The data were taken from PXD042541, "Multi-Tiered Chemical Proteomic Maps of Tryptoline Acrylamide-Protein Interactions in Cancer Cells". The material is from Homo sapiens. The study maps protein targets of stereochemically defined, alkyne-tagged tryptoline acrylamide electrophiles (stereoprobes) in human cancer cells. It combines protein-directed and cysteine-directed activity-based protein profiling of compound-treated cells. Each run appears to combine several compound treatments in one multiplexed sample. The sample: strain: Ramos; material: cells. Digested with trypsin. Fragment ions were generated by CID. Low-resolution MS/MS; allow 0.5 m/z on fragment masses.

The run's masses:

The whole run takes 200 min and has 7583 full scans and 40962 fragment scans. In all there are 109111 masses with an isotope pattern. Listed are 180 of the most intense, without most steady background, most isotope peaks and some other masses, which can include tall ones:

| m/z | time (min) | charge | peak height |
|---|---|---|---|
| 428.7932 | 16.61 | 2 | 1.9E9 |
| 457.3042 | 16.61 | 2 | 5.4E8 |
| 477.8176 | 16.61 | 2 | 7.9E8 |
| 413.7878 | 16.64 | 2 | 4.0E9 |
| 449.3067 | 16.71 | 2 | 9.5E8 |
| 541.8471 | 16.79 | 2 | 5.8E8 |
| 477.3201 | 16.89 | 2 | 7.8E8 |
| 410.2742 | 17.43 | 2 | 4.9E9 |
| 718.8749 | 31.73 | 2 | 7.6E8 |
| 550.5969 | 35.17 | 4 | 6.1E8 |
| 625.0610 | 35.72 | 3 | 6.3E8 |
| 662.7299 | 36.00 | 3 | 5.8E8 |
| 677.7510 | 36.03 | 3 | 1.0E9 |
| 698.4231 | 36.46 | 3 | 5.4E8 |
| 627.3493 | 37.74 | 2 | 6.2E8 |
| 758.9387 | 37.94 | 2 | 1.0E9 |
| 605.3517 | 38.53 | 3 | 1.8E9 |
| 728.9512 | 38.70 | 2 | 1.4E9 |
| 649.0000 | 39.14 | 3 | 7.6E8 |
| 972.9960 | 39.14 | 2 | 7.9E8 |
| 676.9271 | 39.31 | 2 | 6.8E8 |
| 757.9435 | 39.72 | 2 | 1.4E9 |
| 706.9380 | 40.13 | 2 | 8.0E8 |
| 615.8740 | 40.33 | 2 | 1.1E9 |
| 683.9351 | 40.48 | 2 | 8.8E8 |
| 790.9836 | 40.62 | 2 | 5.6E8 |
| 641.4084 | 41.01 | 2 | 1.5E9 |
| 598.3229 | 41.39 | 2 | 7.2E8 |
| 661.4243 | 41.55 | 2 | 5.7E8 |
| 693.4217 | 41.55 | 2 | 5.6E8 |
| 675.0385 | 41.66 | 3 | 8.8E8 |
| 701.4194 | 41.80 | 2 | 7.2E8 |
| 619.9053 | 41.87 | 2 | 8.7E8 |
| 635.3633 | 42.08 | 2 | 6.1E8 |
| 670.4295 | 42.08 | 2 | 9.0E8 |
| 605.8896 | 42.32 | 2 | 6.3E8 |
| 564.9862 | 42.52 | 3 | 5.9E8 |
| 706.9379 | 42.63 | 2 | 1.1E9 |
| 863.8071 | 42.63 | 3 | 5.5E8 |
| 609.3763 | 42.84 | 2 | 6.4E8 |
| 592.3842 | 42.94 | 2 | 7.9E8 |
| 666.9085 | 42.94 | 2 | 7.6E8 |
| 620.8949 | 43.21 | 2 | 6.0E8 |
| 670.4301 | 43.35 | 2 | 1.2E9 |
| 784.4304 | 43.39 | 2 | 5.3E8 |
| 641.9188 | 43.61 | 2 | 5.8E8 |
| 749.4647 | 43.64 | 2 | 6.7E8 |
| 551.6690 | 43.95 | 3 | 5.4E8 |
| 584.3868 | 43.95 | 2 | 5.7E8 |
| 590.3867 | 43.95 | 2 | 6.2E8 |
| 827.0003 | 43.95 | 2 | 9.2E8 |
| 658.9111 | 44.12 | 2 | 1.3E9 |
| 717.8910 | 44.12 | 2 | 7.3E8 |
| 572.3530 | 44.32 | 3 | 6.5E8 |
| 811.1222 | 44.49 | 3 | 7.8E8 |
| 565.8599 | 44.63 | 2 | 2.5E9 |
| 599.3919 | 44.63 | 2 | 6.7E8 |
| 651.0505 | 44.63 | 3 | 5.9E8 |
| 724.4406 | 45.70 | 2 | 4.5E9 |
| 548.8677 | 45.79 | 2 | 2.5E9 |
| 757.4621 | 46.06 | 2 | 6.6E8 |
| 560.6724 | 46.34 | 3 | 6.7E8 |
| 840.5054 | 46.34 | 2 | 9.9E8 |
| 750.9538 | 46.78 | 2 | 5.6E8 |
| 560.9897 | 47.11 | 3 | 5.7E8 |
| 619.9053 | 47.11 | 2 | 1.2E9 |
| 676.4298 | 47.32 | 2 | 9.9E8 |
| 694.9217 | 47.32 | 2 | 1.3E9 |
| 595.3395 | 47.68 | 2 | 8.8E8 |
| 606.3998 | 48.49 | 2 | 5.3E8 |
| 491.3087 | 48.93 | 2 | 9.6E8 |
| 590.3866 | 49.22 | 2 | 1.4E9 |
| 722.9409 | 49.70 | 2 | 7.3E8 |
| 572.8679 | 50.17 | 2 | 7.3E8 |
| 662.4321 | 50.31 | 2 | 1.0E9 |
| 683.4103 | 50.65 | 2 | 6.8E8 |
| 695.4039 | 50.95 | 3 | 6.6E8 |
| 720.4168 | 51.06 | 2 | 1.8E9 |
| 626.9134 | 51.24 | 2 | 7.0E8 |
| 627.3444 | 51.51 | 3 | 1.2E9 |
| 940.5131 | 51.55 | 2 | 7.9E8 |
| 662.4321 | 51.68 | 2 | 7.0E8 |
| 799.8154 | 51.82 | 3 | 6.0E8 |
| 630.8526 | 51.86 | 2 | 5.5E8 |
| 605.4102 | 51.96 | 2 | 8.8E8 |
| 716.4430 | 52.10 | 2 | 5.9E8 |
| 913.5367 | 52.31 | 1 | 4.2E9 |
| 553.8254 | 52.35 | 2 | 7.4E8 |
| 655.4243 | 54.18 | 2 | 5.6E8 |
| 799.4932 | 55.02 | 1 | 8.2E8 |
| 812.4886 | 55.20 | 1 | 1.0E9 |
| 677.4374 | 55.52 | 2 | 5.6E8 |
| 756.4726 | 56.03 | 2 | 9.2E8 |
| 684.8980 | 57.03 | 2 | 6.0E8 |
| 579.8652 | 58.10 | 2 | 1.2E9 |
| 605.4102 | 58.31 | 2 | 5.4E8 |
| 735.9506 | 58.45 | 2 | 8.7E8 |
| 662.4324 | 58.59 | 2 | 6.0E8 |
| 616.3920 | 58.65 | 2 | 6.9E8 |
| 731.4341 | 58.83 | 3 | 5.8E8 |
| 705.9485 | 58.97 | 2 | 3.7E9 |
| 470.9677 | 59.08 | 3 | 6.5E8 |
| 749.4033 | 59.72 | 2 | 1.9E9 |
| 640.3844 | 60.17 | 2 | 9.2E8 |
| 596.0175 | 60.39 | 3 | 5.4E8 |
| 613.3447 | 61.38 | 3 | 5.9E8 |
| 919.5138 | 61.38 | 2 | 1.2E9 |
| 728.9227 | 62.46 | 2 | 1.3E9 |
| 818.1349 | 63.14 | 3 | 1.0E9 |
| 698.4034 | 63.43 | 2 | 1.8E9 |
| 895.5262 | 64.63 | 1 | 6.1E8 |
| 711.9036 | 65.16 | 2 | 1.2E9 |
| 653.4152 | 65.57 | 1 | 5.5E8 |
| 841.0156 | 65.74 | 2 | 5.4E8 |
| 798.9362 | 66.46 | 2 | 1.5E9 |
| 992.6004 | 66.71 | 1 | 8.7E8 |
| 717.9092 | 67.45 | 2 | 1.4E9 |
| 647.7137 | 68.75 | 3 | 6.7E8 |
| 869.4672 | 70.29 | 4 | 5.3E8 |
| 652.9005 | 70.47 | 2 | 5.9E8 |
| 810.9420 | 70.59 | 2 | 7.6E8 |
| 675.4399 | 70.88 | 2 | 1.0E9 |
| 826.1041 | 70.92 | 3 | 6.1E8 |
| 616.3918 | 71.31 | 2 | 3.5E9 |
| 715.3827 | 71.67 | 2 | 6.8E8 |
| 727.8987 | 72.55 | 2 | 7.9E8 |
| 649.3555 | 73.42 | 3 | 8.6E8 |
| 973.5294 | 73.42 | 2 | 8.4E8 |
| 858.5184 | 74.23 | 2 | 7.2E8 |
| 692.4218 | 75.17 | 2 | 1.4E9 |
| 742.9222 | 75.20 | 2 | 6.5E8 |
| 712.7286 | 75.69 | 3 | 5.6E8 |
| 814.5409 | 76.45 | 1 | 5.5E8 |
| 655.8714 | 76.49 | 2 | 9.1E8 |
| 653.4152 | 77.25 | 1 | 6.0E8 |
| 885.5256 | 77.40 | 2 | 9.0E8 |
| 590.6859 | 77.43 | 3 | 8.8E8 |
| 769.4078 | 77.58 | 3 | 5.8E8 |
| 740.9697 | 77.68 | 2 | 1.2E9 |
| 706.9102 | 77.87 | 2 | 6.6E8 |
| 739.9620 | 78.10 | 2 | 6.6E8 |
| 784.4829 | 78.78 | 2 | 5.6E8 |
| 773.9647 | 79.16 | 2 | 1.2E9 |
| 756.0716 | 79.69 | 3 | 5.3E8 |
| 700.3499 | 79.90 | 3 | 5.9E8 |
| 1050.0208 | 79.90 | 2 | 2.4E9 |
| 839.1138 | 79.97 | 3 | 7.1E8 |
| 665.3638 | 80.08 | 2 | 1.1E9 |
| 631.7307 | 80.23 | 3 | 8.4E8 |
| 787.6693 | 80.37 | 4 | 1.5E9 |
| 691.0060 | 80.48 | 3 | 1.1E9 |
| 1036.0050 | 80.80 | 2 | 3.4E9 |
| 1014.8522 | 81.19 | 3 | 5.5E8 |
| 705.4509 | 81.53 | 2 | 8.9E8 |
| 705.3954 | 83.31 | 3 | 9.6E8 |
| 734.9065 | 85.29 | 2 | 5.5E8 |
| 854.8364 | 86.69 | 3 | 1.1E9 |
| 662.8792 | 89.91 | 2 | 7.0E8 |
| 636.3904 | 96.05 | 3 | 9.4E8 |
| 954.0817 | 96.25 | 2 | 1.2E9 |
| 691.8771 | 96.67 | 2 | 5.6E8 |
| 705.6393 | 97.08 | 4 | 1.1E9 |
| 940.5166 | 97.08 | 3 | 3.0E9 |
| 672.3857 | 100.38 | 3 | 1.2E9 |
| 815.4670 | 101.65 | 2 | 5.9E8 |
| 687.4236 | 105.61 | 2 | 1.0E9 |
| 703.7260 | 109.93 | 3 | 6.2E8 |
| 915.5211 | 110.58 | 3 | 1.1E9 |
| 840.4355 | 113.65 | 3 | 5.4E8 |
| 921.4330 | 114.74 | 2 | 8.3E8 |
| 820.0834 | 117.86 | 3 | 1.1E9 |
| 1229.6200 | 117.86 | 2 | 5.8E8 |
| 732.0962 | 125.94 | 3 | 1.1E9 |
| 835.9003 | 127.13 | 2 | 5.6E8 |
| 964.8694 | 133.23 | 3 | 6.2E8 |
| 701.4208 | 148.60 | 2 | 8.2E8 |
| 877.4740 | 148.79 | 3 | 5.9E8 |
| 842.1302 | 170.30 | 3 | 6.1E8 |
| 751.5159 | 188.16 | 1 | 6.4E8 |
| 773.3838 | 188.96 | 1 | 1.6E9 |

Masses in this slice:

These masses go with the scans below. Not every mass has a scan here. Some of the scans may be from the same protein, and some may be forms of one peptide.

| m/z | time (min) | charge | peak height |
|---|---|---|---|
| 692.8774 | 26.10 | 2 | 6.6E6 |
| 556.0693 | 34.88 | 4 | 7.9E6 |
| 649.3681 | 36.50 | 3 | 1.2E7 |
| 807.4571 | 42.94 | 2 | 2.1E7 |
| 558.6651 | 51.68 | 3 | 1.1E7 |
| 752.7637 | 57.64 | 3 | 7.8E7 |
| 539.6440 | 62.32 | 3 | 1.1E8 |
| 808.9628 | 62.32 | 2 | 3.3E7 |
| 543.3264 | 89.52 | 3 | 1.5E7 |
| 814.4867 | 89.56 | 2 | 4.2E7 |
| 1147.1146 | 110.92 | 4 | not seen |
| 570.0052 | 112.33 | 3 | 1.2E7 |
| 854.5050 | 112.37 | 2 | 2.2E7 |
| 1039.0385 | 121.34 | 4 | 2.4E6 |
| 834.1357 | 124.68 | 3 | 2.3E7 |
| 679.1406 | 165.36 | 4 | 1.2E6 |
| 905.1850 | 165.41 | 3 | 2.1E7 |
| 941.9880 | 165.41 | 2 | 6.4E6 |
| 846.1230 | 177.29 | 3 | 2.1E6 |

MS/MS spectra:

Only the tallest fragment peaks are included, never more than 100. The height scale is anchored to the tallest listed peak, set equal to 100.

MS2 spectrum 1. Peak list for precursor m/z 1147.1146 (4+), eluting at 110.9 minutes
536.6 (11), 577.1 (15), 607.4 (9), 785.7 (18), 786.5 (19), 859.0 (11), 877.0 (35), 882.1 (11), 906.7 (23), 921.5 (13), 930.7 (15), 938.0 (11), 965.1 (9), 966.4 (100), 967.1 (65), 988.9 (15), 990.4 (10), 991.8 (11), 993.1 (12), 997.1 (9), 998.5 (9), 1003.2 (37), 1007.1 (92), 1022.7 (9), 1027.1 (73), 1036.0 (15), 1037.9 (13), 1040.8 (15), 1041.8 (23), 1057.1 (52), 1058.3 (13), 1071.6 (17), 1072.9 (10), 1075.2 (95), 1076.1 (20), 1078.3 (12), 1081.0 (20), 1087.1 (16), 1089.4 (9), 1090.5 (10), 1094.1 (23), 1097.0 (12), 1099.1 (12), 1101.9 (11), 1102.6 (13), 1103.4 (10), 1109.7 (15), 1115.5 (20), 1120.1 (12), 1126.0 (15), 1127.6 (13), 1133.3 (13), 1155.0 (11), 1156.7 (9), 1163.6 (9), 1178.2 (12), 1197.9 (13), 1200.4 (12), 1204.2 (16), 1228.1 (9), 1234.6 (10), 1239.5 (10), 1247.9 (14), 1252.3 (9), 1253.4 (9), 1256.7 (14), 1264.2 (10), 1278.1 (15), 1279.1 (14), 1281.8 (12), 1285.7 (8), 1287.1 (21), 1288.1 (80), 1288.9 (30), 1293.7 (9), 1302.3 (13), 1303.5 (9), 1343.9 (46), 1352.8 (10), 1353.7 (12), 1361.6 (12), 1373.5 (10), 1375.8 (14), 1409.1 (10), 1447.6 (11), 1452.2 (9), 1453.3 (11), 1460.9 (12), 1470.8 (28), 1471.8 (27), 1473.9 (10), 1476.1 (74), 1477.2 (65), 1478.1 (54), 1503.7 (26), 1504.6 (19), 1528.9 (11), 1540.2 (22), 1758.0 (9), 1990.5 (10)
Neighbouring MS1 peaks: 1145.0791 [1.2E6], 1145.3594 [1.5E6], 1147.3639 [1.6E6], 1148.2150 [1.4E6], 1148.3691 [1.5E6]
Match: (tmtpro)-SLYQEN(deam)LEAQVK(tmtpro)PC(cam)LELSLQSGNSTDFTTDRK(tmtpro), 30%; or (tmtpro)-SLYQ(deam)ENLEAQVK(tmtpro)PC(cam)LELSLQSGNSTDFTTDRK(tmtpro), 15%; or (tmtpro)-SLYQENLEAQVK(tmtpro)PC(cam)LELSLQSGNSTDFTTDRK(tmtpro) selected as M+1, 10%; or (tmtpro)-SLYQENLEAQ(deam)VK(tmtpro)PC(cam)LELSLQSGNSTDFTTDRK(tmtpro), 10%; or something else, 35%
From: Claspin (CLSPN, Q9HAW4), if the peptide is right
Interpreted peaks (top candidate):
- 1007.1: b12(2+)
- 1470.8: y10-H2O
- 1471.8: y10-H2O iso1
- 1287.1: y20(2+)
- 1071.6: y6
- 1256.7: b16(2+)
- 1037.9: y16(2+)
- 1353.7: b9
- 607.4: y2
- 1758.0: b26(2+)

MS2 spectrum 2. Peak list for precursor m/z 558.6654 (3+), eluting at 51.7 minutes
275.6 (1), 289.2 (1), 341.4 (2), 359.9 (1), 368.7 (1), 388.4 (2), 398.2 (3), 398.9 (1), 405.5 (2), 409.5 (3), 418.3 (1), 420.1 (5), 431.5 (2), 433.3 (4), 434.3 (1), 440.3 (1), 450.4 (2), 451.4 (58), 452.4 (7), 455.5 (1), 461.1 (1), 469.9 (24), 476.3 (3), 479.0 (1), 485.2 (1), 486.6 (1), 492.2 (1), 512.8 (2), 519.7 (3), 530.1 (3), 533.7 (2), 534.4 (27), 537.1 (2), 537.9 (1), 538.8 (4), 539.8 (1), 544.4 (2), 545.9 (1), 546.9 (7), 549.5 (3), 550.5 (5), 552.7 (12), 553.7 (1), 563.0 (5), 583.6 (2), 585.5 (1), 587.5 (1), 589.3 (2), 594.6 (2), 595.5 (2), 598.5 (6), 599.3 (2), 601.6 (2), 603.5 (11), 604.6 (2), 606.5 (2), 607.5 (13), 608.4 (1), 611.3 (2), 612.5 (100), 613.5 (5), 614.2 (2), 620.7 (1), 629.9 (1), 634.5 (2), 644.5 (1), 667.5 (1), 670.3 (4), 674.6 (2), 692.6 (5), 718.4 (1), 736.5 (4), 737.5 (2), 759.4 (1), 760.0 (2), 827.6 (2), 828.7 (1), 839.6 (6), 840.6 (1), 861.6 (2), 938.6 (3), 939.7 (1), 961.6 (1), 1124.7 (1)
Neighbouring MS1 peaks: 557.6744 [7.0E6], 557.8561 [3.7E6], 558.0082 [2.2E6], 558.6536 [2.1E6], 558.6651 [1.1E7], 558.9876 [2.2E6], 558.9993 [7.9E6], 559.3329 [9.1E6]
Match: (tmtpro)-QTSAFVEGVK(tmtpro), 99%
From: tRNA pseudouridine(38/39) synthase (PUS3, Q9BZE2)
Interpreted peaks:
- 612.5: b9(2+)
- 451.4: y1
- 534.4: b2
- 469.9: b6(2+)
- 607.5: y3
- 552.7: prec-H2O(3+)
- 603.5: b3-H2O or b9-H2O(2+)
- 452.4: y1 iso1
- 839.6: b5
- 550.5: y2
- 692.6: b4
- 736.5: y4
- 433.3: b1
- 938.6: b6
- 409.5: y5-H2O(2+)
- 737.5: y4 iso1
- 608.4: y3 iso1
- 434.3: b1 iso1
- 939.7: b6 iso1
- 840.6: b5 iso1

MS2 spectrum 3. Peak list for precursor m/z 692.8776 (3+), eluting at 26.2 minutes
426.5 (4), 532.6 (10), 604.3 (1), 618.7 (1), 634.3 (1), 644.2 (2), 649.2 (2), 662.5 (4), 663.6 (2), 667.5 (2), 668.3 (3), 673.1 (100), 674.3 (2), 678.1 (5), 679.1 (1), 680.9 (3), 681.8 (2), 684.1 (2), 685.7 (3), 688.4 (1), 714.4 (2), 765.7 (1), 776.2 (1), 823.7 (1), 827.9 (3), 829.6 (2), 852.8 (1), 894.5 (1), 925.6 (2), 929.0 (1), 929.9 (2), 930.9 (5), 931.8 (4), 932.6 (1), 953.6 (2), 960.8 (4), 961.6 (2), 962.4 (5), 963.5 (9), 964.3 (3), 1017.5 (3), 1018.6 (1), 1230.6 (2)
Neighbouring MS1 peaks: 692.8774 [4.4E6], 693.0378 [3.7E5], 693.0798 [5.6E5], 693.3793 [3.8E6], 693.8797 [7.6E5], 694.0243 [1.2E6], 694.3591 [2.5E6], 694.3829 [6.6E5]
Match: unidentified

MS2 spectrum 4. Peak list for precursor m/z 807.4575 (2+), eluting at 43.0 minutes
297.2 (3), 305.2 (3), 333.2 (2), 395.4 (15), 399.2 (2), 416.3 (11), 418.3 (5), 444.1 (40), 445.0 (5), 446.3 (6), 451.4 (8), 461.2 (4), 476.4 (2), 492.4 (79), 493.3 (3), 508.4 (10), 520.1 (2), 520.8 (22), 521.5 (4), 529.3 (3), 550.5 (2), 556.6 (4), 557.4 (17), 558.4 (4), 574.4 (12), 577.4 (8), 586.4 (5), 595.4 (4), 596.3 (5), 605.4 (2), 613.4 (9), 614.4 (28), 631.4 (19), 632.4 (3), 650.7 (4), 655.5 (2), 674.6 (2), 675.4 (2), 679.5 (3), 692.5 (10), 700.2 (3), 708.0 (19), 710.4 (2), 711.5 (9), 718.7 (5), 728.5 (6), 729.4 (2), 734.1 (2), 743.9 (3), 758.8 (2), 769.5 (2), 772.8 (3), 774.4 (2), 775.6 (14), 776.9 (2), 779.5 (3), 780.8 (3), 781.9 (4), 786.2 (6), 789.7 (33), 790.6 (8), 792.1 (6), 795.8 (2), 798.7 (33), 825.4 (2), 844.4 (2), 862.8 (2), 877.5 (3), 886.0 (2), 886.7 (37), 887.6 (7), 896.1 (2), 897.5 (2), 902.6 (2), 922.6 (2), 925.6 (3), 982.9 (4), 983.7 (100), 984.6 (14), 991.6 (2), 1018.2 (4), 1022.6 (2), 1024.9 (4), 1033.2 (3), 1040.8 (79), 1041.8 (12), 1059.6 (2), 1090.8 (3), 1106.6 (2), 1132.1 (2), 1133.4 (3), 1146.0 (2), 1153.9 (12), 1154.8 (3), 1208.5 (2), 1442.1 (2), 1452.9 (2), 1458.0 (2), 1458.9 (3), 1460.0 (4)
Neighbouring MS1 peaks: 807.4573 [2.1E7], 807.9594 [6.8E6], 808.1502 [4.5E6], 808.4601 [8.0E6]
Match: QAGGFLGPPPPSGK(tmtpro), 99%
From: Calcium load-activated calcium channel (TMCO1, Q9UM00)
Interpreted peaks:
- 983.7: y7
- 492.4: y7(2+)
- 1040.8: y8
- 886.7: y6
- 789.7: y5
- 798.7: prec-H2O(2+)
- 614.4: b7-NH3
- 520.8: y8(2+)
- 708.0: y12(2+)
- 631.4: b7
- 557.4: b6-NH3
- 984.6: y7 iso1
- 1153.9: y9
- 1041.8: y8 iso1
- 574.4: b6
- 692.5: y4
- 508.4: y2
- 613.4: b7-H2O
- 711.5: b8-NH3
- 451.4: y1
- 790.6: y5 iso1
- 887.6: y6 iso1
- 728.5: b8
- 595.4: y3
- 461.2: b5
- 558.4: b6-NH3 iso1
- 297.2: b4-NH3
- 1154.8: y9 iso1
- 632.4: b7 iso1
- 679.5: y11(2+)
- 1022.6: y8-H2O
- 991.6: a11
- 922.6: b10
- 674.6: y4-H2O
- 729.4: b8 iso1
- 710.4: b8-H2O

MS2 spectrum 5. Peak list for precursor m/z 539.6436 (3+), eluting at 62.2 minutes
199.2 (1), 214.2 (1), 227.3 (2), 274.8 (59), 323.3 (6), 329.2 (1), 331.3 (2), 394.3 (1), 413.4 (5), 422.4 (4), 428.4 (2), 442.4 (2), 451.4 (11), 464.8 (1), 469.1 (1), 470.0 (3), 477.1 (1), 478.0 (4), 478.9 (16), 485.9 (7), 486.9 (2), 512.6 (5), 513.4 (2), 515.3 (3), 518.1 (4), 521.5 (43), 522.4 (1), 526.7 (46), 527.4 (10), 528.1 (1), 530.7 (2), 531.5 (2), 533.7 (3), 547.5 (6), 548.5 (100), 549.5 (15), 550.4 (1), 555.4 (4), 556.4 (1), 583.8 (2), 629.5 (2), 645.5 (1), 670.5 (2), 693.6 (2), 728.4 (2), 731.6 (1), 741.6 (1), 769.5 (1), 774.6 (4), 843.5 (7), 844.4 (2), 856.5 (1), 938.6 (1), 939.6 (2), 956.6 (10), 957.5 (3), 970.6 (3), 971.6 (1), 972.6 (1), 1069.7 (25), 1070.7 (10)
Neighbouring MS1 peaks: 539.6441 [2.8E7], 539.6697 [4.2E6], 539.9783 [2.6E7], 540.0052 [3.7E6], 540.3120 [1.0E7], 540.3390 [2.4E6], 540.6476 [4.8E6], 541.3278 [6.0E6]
Match: GRDWNVDLIPK(tmtpro), 99%
From: Rab GDP dissociation inhibitor beta (GDI2, P50395) (or a close relative)
Interpreted peaks:
- 548.5: y2
- 274.8: y2(2+)
- 1069.7: b9
- 478.9: b8(2+)
- 549.5: y2 iso1
- 451.4: y1
- 956.6: b8
- 1070.7: b9 iso1
- 843.5: b7
- 485.9: y6-H2O(2+)
- 413.4: b7-H2O(2+)
- 422.4: b7(2+)
- 774.6: y4
- 515.3: b4
- 957.5: b8 iso1
- 470.0: b8-H2O(2+)
- 533.7: prec-H2O(3+)
- 728.4: b6
- 583.8: b10(2+)
- 331.3: y3(2+)
- 629.5: b5
- 844.4: b7 iso1

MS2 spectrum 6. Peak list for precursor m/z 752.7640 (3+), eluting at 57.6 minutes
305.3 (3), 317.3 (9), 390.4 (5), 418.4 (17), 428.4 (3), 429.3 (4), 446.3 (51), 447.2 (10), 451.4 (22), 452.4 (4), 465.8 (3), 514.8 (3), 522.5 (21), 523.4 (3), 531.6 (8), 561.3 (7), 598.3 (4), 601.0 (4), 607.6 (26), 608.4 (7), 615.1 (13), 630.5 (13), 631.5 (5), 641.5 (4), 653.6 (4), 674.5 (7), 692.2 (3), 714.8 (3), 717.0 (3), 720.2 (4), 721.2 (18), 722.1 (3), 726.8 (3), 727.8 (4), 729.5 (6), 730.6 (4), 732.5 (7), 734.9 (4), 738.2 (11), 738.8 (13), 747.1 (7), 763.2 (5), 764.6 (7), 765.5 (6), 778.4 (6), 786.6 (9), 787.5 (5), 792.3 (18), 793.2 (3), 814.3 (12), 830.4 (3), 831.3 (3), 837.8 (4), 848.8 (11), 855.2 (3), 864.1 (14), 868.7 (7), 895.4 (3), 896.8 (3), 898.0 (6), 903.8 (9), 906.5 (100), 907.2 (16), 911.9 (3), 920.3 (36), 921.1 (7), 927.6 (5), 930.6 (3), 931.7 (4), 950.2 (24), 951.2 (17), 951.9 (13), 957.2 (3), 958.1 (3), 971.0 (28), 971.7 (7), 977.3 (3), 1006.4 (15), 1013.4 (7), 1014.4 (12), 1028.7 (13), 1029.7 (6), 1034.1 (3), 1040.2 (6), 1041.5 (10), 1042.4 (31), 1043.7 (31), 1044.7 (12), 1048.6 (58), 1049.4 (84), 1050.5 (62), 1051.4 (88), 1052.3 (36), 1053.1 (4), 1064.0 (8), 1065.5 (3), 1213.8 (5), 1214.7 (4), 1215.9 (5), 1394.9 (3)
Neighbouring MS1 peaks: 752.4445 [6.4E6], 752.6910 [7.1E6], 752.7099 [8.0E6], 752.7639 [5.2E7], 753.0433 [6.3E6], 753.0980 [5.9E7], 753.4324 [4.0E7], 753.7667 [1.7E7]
Match: (tmtpro)-ILVVGATNRPQEIDEAAR, 99%
From: Fidgetin-like protein 1 (FIGNL1, Q6PIW4)
Interpreted peaks:
- 446.3: y4
- 920.3: y17(2+)
- 971.0: b15(2+)
- 792.3: b12(2+)
- 418.4: b1
- 1006.4: b16(2+)
- 630.5: b3
- 615.1: b9(2+)
- 1028.7: y9
- 814.3: y15(2+)
- 848.8: b13(2+)
- 1041.5: b17(2+)
- 447.2: y4 iso1
- 317.3: y3
- 786.6: b5
- 531.6: b2
- 764.6: y14(2+)
- 561.3: y5
- 674.5: y6
- 1029.7: y9 iso1
- 729.5: b4
- 787.5: b5 iso1
- 631.5: b3 iso1
- 390.4: a1
- 514.8: y9(2+)

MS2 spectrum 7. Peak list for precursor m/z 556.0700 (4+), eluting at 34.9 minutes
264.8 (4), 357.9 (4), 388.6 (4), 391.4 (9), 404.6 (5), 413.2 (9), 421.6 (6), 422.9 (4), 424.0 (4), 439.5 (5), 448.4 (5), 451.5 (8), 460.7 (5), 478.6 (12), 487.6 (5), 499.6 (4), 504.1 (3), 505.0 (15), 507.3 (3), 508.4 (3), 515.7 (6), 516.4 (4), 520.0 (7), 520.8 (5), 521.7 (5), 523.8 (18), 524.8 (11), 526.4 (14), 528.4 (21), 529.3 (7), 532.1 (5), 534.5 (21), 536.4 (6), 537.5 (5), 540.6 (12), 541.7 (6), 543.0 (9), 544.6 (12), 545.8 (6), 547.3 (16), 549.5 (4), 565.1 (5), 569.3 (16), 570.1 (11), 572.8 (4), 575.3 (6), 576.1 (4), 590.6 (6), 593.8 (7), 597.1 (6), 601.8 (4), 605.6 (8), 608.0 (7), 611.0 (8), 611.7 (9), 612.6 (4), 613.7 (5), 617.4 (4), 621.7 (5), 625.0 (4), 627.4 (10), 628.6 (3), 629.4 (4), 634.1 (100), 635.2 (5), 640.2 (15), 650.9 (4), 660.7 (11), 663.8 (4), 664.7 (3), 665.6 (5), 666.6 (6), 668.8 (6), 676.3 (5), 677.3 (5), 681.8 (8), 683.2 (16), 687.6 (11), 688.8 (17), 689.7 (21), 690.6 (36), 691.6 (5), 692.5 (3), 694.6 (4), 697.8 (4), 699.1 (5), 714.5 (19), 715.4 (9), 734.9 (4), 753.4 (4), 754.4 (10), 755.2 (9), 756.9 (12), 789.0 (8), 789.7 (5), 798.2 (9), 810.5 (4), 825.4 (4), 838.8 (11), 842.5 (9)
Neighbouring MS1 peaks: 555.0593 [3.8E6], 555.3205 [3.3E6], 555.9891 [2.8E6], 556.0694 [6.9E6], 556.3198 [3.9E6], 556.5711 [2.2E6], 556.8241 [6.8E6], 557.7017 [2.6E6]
Match: (tmtpro)-K(tmtpro)ASLEELQSVHSER, 99%
From: Histone deacetylase 7 (HDAC7, Q8WUI4)
Interpreted peaks:
- 634.1: b6(2+)
- 690.6: b7(2+)
- 528.4: y4
- 714.5: y6
- 505.0: b4(2+)
- 478.6: y8(2+)
- 838.8: b10-H2O(2+)
- 627.4: y5
- 391.4: y3
- 543.0: y9(2+)
- 798.2: b9(2+)
- 842.5: y7
- 715.4: y6 iso1
- 529.3: y4 iso1
- 628.6: y5 iso1

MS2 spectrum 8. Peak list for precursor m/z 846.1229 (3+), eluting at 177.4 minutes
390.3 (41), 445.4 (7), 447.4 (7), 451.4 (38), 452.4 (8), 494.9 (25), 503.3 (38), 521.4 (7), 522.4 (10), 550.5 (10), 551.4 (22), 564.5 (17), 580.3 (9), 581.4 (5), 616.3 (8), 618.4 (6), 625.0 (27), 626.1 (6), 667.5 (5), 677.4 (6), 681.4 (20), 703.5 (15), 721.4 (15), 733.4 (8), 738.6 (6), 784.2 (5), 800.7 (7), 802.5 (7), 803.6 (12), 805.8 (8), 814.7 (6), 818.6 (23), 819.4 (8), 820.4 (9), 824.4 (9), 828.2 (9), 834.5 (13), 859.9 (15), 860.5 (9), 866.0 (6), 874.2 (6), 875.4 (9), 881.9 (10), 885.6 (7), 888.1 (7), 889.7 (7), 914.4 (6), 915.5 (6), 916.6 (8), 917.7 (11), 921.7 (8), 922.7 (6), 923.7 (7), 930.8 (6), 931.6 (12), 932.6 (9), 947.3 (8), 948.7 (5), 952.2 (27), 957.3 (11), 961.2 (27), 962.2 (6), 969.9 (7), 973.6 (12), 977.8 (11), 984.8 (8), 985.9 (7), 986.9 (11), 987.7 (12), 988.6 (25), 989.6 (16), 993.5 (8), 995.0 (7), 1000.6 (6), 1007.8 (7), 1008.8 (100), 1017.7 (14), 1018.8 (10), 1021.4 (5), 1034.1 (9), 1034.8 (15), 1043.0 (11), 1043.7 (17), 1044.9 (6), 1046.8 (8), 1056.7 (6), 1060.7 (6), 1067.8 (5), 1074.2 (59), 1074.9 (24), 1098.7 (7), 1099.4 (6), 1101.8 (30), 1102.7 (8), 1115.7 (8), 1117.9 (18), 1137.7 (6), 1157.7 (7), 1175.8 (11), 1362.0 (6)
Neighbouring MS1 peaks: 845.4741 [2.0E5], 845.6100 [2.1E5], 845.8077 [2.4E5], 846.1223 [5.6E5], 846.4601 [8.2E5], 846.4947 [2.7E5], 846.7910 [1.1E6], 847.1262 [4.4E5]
Match: (tmtpro)-C(cam)QQPAVIFIDEIDSLLSQR, 99%
From: Fidgetin-like protein 1 (FIGNL1, Q6PIW4)
Interpreted peaks:
- 1008.8: b15-H2O(2+)
- 1074.2: b16(2+)
- 390.3: y3
- 503.3: y4
- 1101.8: b7
- 952.2: b14-H2O(2+)
- 961.2: b14(2+)
- 988.6: b6
- 818.6: y7
- 681.4: b9(2+)
- 1117.9: b17(2+)
- 989.6: b6 iso1
- 721.4: b3
- 703.5: y6
- 1017.7: b15(2+)
- 931.6: y8
- 803.6: b11(2+)
- 917.7: b13(2+)
- 1175.8: y10
- 824.4: y14(2+)
- 1102.7: b7 iso1
- 819.4: y7 iso1
- 1157.7: y10-H2O
- 1060.7: y9
- 1362.0: b9

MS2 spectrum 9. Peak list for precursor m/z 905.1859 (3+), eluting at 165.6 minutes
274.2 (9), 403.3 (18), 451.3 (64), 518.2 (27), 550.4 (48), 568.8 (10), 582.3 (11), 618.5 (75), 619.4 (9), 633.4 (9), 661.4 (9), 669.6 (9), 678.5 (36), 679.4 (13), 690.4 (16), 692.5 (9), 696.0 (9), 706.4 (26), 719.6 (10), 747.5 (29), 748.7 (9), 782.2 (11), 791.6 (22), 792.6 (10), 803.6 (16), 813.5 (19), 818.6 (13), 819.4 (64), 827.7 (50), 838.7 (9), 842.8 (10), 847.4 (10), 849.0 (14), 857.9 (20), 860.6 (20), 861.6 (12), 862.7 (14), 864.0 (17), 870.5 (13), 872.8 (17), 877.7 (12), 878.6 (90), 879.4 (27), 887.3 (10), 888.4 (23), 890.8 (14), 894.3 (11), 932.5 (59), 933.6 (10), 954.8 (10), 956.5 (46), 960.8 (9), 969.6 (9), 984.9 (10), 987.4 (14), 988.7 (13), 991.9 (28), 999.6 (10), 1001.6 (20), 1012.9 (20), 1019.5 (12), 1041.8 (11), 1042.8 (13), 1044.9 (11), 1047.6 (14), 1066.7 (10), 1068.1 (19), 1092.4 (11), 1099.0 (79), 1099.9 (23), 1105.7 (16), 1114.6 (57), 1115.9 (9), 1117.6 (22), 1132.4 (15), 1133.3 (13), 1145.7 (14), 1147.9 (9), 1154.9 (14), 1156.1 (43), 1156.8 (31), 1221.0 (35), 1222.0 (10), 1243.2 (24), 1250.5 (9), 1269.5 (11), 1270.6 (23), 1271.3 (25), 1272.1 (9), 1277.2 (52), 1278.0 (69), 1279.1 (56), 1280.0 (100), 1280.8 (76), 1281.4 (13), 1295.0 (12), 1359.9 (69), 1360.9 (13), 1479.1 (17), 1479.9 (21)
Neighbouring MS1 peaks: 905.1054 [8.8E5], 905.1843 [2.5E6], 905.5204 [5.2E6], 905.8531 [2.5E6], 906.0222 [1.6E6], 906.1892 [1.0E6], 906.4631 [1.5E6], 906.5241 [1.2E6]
Match: (tmtpro)-TVLELQYVLDK(tmtpro)LGDDEVR, 99%
From: Caprin-1 (CAPRIN1, Q14444)
Interpreted peaks:
- 1099.0: b14(2+)
- 618.5: b3 or y8(2+)
- 451.3: y9(3+)
- 956.5: b11(2+)
- 1156.1: b15(2+)
- 1221.0: b16(2+)
- 747.5: b4
- 518.2: y4
- 1270.6: b17(2+)
- 860.6: b5
- 1012.9: b12(2+)
- 403.3: y3
- 690.4: y6
- 1154.9: y17(2+)
- 988.7: b6
- 861.6: b5 iso1
- 782.2: y11(2+)
- 633.4: y5
- 274.2: y2

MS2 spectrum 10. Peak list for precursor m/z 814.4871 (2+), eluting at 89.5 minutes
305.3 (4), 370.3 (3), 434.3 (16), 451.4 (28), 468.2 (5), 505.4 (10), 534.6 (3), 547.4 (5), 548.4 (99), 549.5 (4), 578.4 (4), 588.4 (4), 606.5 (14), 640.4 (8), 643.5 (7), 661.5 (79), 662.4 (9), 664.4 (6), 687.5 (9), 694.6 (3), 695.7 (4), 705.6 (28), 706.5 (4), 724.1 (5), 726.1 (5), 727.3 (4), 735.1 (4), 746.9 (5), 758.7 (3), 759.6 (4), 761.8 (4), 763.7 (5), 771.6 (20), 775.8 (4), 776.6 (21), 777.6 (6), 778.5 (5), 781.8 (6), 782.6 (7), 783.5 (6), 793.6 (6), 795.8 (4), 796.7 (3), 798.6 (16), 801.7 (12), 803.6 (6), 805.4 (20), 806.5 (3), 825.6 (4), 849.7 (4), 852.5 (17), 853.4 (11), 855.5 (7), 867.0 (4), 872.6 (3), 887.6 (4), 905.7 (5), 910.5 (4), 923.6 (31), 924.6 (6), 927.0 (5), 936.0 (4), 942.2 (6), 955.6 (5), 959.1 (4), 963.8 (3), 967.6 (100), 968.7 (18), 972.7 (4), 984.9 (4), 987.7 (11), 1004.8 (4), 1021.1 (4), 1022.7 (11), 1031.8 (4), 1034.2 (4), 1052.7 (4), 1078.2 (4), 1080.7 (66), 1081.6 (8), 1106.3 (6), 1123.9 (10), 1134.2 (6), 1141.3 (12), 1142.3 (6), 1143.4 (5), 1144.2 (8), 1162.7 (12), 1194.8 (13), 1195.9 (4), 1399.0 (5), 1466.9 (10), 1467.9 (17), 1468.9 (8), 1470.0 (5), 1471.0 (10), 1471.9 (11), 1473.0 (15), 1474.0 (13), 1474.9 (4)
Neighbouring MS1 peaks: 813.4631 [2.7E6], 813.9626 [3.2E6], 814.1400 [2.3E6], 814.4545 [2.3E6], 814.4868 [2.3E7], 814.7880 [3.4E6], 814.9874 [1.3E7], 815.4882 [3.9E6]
Match: (tmtpro)-EATVFDLPK(tmtpro), 99%
From: Fidgetin-like protein 1 (FIGNL1, Q6PIW4)
Interpreted peaks:
- 967.6: b6
- 548.4: y2
- 661.5: y3
- 1080.7: b7
- 923.6: y5
- 451.4: y1
- 705.6: b4
- 776.6: y4
- 805.4: prec-H2O(2+)
- 968.7: b6 iso1
- 852.5: b5
- 434.3: b1
- 606.5: b3
- 1194.8: y8
- 853.4: b5 iso1
- 1022.7: y6
- 505.4: b2
- 1123.9: y7
- 662.4: y3 iso1
- 687.5: b4-H2O
- 1081.6: b7 iso1
- 643.5: y3-H2O
- 924.6: y5 iso1
- 777.6: y4 iso1
- 905.7: y5-H2O
- 759.6: y4-NH3
- 578.4: a3
- 706.5: b4 iso1
- 1195.9: y8 iso1
- 588.4: b3-H2O
- 549.5: y2 iso1

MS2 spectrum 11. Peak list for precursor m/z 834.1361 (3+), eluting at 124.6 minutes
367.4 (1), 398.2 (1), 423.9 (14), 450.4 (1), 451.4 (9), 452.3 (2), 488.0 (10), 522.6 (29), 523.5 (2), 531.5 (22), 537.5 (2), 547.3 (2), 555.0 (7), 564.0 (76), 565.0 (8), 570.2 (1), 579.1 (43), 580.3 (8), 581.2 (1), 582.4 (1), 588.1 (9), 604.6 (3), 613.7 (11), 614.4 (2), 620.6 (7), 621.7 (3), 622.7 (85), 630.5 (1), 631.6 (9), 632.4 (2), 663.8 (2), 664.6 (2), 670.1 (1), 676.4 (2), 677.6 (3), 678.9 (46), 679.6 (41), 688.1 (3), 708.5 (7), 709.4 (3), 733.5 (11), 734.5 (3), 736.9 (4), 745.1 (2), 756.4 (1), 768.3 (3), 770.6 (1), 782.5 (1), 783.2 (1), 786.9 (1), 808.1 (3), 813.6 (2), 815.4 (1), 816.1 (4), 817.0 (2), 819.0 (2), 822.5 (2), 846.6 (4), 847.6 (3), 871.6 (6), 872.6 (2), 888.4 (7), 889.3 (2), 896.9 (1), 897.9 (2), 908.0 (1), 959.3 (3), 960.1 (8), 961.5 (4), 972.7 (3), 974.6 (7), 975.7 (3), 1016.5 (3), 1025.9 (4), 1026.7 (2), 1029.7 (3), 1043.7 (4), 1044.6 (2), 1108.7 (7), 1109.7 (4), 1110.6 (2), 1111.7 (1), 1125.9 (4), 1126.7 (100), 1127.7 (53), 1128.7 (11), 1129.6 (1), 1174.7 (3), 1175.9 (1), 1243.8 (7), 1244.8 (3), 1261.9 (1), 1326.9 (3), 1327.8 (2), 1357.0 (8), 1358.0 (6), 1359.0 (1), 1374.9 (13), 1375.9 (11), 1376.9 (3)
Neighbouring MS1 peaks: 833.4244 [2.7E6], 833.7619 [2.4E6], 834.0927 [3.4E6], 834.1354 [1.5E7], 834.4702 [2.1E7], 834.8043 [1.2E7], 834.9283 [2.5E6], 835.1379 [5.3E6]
Match: (tmtpro)-DLAELQSLSIPGTYQEK(tmtpro), 99%
From: Centrosomal protein of 72 kDa (CEP72, Q9P209)
Interpreted peaks:
- 1126.7: y7
- 622.7: b9-H2O(2+)
- 564.0: y7(2+)
- 1127.7: y7 iso1
- 678.9: b10-H2O(2+)
- 579.1: b8-H2O(2+)
- 531.5: b7(2+)
- 423.9: b5(2+)
- 1374.9: b10
- 733.5: b4
- 1375.9: b10 iso1
- 488.0: b6(2+)
- 631.6: b9(2+)
- 588.1: b8(2+)
- 451.4: y1
- 1108.7: y7-H2O
- 620.6: y8(2+)
- 708.5: y3
- 974.6: b6
- 1243.8: b9-H2O
- 871.6: y4
- 846.6: b5
- 1043.7: b7-H2O
- 972.7: y5
- 1326.9: y9
- 604.6: b3
- 709.4: y3 iso1
- 847.6: b5 iso1
- 1029.7: y6
- 1174.7: b8
- 688.1: b10(2+)
- 734.5: b4 iso1
- 1327.8: y9 iso1
- 452.3: y1 iso1
- 872.6: y4 iso1
- 1175.9: b8 iso1

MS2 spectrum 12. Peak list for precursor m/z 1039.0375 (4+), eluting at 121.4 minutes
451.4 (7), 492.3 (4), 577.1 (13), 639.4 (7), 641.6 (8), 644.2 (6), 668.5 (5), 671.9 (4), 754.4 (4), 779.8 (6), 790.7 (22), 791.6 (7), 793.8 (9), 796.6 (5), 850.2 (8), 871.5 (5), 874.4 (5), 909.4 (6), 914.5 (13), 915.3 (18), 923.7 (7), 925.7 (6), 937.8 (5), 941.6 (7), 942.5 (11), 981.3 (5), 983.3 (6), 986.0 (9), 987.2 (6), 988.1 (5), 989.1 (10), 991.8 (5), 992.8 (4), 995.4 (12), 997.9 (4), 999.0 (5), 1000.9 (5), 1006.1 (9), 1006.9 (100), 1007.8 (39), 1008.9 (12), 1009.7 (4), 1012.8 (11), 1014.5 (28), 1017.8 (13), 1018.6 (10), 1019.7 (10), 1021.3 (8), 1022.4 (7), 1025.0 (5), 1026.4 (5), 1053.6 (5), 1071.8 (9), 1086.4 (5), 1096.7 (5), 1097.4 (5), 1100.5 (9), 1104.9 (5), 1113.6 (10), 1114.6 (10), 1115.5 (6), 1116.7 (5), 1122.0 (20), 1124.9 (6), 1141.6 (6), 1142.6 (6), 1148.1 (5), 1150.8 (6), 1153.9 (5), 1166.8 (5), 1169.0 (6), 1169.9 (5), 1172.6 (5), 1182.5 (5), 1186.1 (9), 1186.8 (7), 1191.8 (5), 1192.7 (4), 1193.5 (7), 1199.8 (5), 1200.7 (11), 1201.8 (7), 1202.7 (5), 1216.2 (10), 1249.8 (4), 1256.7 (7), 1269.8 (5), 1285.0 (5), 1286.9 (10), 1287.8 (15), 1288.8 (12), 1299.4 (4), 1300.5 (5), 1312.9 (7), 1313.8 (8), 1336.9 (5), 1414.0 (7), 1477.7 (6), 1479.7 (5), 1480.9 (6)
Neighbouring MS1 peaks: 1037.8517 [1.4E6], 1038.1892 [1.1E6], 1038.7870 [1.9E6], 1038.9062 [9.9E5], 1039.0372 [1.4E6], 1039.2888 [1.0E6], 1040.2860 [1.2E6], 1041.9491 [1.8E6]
Match: (tmtpro)-SLYQENLEAQVK(tmtpro)PC(cam)LELSLQSGNSTDFTTDR selected as M+1, 85%; or (tmtpro)-SLYQEN(deam)LEAQVK(tmtpro)PC(cam)LELSLQSGNSTDFTTDR, 10%
From: Claspin (CLSPN, Q9HAW4)
Interpreted peaks (top candidate):
- 1006.9: b12(2+)
- 790.7: b11(2+)
- 577.1: b7(2+)
- 1200.7: y11
- 942.5: y8
- 1113.6: y10
- 639.4: y5
- 1201.8: y11 iso1
- 1480.9: b10
- 925.7: b5
- 668.5: b3
- 796.6: b4
- 1336.9: y21(2+)
- 492.3: y4
- 754.4: y6

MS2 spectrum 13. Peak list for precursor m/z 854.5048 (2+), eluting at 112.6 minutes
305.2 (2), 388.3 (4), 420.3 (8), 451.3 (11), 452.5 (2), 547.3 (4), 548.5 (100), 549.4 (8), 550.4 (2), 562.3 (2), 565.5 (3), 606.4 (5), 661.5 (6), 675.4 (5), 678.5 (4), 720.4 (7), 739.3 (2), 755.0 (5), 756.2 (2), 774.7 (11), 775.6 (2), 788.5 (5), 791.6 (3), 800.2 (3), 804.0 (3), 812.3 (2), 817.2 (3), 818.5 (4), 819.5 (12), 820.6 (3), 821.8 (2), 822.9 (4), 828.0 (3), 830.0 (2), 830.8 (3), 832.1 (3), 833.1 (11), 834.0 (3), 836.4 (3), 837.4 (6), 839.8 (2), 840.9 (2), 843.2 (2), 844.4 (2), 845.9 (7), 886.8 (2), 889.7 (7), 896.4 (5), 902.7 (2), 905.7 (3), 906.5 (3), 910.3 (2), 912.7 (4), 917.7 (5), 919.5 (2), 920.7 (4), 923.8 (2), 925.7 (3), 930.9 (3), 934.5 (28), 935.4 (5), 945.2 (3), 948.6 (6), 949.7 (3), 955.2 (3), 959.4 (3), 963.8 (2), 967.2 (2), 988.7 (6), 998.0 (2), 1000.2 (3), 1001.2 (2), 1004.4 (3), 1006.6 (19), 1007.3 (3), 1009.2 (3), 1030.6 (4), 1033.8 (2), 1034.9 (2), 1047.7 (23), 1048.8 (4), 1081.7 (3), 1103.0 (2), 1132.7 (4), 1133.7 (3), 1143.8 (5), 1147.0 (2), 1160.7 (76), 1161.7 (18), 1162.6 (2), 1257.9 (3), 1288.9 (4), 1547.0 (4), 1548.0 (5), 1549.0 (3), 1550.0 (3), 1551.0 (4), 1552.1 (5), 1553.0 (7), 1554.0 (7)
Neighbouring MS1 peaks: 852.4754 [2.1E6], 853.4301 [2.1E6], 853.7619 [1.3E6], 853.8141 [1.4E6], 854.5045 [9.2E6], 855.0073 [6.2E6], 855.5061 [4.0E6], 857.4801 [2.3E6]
Relative to scan 5, this peptide measures about 91.09 Da heavier. Shared peaks include scan 5's y1, y2 and y4. Moved by the same mass: scan 5's b4 to 606.4 (b2 here), b5 to 720.4 (b3 here), b6 to 819.5 (b4 here), b7 to 934.5 (b5 here), b8 to 1047.7 (b6 here).
Match: (tmtpro)-DWNVDLIPK(tmtpro), 99%
From: Rab GDP dissociation inhibitor beta (GDI2, P50395) (or a close relative)
Interpreted peaks:
- 548.5: y2
- 1160.7: b7
- 934.5: b5
- 1047.7: b6
- 1161.7: b7 iso1
- 819.5: b4
- 451.3: y1
- 774.7: y4
- 420.3: b1
- 549.4: y2 iso1
- 889.7: y5
- 720.4: b3
- 661.5: y3
- 988.7: y6
- 935.4: b5 iso1
- 606.4: b2
- 1132.7: a7
- 1048.8: b6 iso1
- 1288.9: y8
- 1030.6: b6-NH3
- 1257.9: b8
- 820.6: b4 iso1
- 906.5: a5
- 775.6: y4 iso1
- 452.5: y1 iso1

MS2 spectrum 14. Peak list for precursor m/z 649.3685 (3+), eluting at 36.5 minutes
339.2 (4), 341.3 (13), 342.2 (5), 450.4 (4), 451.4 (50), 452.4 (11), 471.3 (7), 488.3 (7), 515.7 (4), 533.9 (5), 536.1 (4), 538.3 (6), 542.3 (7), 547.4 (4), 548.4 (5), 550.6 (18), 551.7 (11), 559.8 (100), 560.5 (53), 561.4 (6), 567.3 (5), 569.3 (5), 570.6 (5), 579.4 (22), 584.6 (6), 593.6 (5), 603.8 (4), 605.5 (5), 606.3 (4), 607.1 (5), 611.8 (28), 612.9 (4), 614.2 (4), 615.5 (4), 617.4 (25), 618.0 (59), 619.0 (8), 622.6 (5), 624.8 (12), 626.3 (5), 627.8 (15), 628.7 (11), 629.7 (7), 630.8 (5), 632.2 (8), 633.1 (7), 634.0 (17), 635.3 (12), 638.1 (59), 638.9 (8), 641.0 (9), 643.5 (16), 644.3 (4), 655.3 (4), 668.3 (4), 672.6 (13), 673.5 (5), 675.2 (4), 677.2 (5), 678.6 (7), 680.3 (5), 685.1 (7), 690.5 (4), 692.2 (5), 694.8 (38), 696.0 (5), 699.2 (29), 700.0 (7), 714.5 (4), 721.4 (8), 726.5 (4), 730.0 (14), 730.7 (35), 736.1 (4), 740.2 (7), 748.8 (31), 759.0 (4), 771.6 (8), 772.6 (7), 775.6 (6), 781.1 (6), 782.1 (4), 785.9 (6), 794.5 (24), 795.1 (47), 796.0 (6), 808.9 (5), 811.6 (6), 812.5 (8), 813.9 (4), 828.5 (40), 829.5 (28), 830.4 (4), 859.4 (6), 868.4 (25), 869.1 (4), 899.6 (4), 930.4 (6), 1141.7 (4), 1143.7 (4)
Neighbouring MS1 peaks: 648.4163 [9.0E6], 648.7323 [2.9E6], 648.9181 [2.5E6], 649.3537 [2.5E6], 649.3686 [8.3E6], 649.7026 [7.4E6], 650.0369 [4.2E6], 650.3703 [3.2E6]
Match: NPFEAIRPGSAQQVK(tmtpro), 99%
From: Claspin (CLSPN, Q9HAW4)
Interpreted peaks:
- 559.8: y8(2+)
- 638.1: y9(2+)
- 451.4: y1
- 828.5: b7
- 694.8: y10(2+)
- 748.8: b14(2+)
- 699.2: b13(2+)
- 611.8: y14(3+)
- 868.4: y13(2+)
- 794.5: y12(2+)
- 579.4: y13(3+)
- 550.6: y2
- 643.5: prec-H2O(3+)
- 730.0: y11(2+)
- 341.3: b3-H2O
- 672.6: b6
- 452.4: y1 iso1
- 488.3: b4
- 678.6: y3
- 673.5: b6 iso1

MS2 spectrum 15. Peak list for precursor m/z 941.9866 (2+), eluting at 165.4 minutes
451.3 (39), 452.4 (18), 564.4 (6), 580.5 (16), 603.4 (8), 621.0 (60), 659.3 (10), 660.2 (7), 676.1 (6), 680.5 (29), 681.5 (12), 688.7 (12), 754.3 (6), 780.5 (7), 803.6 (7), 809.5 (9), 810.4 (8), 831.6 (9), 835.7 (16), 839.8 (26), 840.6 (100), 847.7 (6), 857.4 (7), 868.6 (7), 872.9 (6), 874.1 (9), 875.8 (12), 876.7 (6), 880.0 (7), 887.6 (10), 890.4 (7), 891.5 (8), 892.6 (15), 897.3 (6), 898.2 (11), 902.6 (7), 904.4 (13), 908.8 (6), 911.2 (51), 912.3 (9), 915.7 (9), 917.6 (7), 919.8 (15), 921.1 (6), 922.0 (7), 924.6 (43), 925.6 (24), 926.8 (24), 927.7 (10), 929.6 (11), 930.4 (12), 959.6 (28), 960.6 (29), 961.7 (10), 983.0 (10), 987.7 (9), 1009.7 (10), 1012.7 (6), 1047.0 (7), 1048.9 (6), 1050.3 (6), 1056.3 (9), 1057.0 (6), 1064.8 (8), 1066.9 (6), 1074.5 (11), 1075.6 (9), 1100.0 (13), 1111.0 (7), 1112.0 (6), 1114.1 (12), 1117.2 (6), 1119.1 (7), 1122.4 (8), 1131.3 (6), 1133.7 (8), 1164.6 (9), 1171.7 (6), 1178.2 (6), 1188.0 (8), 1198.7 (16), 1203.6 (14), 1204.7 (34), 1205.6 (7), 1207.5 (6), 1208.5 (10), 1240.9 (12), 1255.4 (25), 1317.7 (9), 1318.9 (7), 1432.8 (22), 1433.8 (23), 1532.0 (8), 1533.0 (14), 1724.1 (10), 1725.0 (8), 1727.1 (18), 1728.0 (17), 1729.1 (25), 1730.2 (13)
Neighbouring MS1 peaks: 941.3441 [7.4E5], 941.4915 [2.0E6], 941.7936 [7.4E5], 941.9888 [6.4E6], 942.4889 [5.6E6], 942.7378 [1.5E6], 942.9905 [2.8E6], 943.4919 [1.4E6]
Match: (tmtpro)-FLDEDFVFDIYR, 90%
From: Translation initiation factor eIF2 assembly protein (CDC123, O75794)
Interpreted peaks:
- 924.6: b5
- 451.3: y3
- 680.5: b3
- 959.6: y7
- 925.6: b5 iso1
- 1433.8: b9 iso1
- 1432.8: b9
- 452.4: b1
- 1203.6: y9
- 681.5: b3 iso1
- 1317.7: b8
- 809.5: b4
- 1318.9: b8 iso1

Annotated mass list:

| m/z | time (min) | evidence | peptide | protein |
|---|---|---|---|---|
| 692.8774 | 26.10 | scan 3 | unlabelled | - |
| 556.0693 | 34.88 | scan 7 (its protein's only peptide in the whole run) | (tmtpro)-K(tmtpro)ASLEELQSVHSER | HDAC7 (rests on one peptide) |
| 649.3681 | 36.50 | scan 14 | NPFEAIRPGSAQQVK(tmtpro) | CLSPN |
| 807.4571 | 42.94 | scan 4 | QAGGFLGPPPPSGK(tmtpro) | TMCO1 |
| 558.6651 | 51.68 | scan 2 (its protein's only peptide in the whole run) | (tmtpro)-QTSAFVEGVK(tmtpro) | PUS3 (rests on one peptide) |
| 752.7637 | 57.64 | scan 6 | (tmtpro)-ILVVGATNRPQEIDEAAR | FIGNL1 |
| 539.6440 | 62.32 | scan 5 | GRDWNVDLIPK(tmtpro) | GDI2 (or a close relative) |
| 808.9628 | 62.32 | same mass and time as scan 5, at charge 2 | GRDWNVDLIPK(tmtpro) | GDI2 (or a close relative) |
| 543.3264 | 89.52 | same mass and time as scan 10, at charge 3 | (tmtpro)-EATVFDLPK(tmtpro) | FIGNL1 |
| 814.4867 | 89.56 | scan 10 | (tmtpro)-EATVFDLPK(tmtpro) | FIGNL1 |
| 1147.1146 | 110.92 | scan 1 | (tmtpro)-SLYQEN(deam)LEAQVK(tmtpro)PC(cam)LELSLQSGNSTDFTTDRK(tmtpro) (only a guess) | CLSPN, if the peptide is right |
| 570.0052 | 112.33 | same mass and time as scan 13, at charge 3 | (tmtpro)-DWNVDLIPK(tmtpro) | GDI2 (or a close relative) |
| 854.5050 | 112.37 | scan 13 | (tmtpro)-DWNVDLIPK(tmtpro) | GDI2 (or a close relative) |
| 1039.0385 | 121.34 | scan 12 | (tmtpro)-SLYQENLEAQVK(tmtpro)PC(cam)LELSLQSGNSTDFTTDR selected as M+1 | CLSPN |
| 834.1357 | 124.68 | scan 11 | (tmtpro)-DLAELQSLSIPGTYQEK(tmtpro) | CEP72 |
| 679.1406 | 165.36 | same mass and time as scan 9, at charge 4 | (tmtpro)-TVLELQYVLDK(tmtpro)LGDDEVR | CAPRIN1 |
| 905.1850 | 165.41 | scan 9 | (tmtpro)-TVLELQYVLDK(tmtpro)LGDDEVR | CAPRIN1 |
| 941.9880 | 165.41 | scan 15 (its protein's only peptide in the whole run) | (tmtpro)-FLDEDFVFDIYR | CDC123 (rests on one peptide) |
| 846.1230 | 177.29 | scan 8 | (tmtpro)-C(cam)QQPAVIFIDEIDSLLSQR | FIGNL1 |

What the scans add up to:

- Scans 5 and 13: 2 peptides of Rab GDP dissociation inhibitor beta (GDI2, P50395). These scans cover residues 69-79 of its 445 residues. Each could also come from a close relative.
- Scans 6, 8 and 10: 3 peptides of Fidgetin-like protein 1 (FIGNL1, Q6PIW4). These scans cover residues 142-150, 491-509 and 539-556 of its 674 residues.
- Scans 12 and 14: 2 peptides of Claspin (CLSPN, Q9HAW4). These scans cover residues 118-148 and 1237-1251 of its 1339 residues. Scan 1 may belong here too.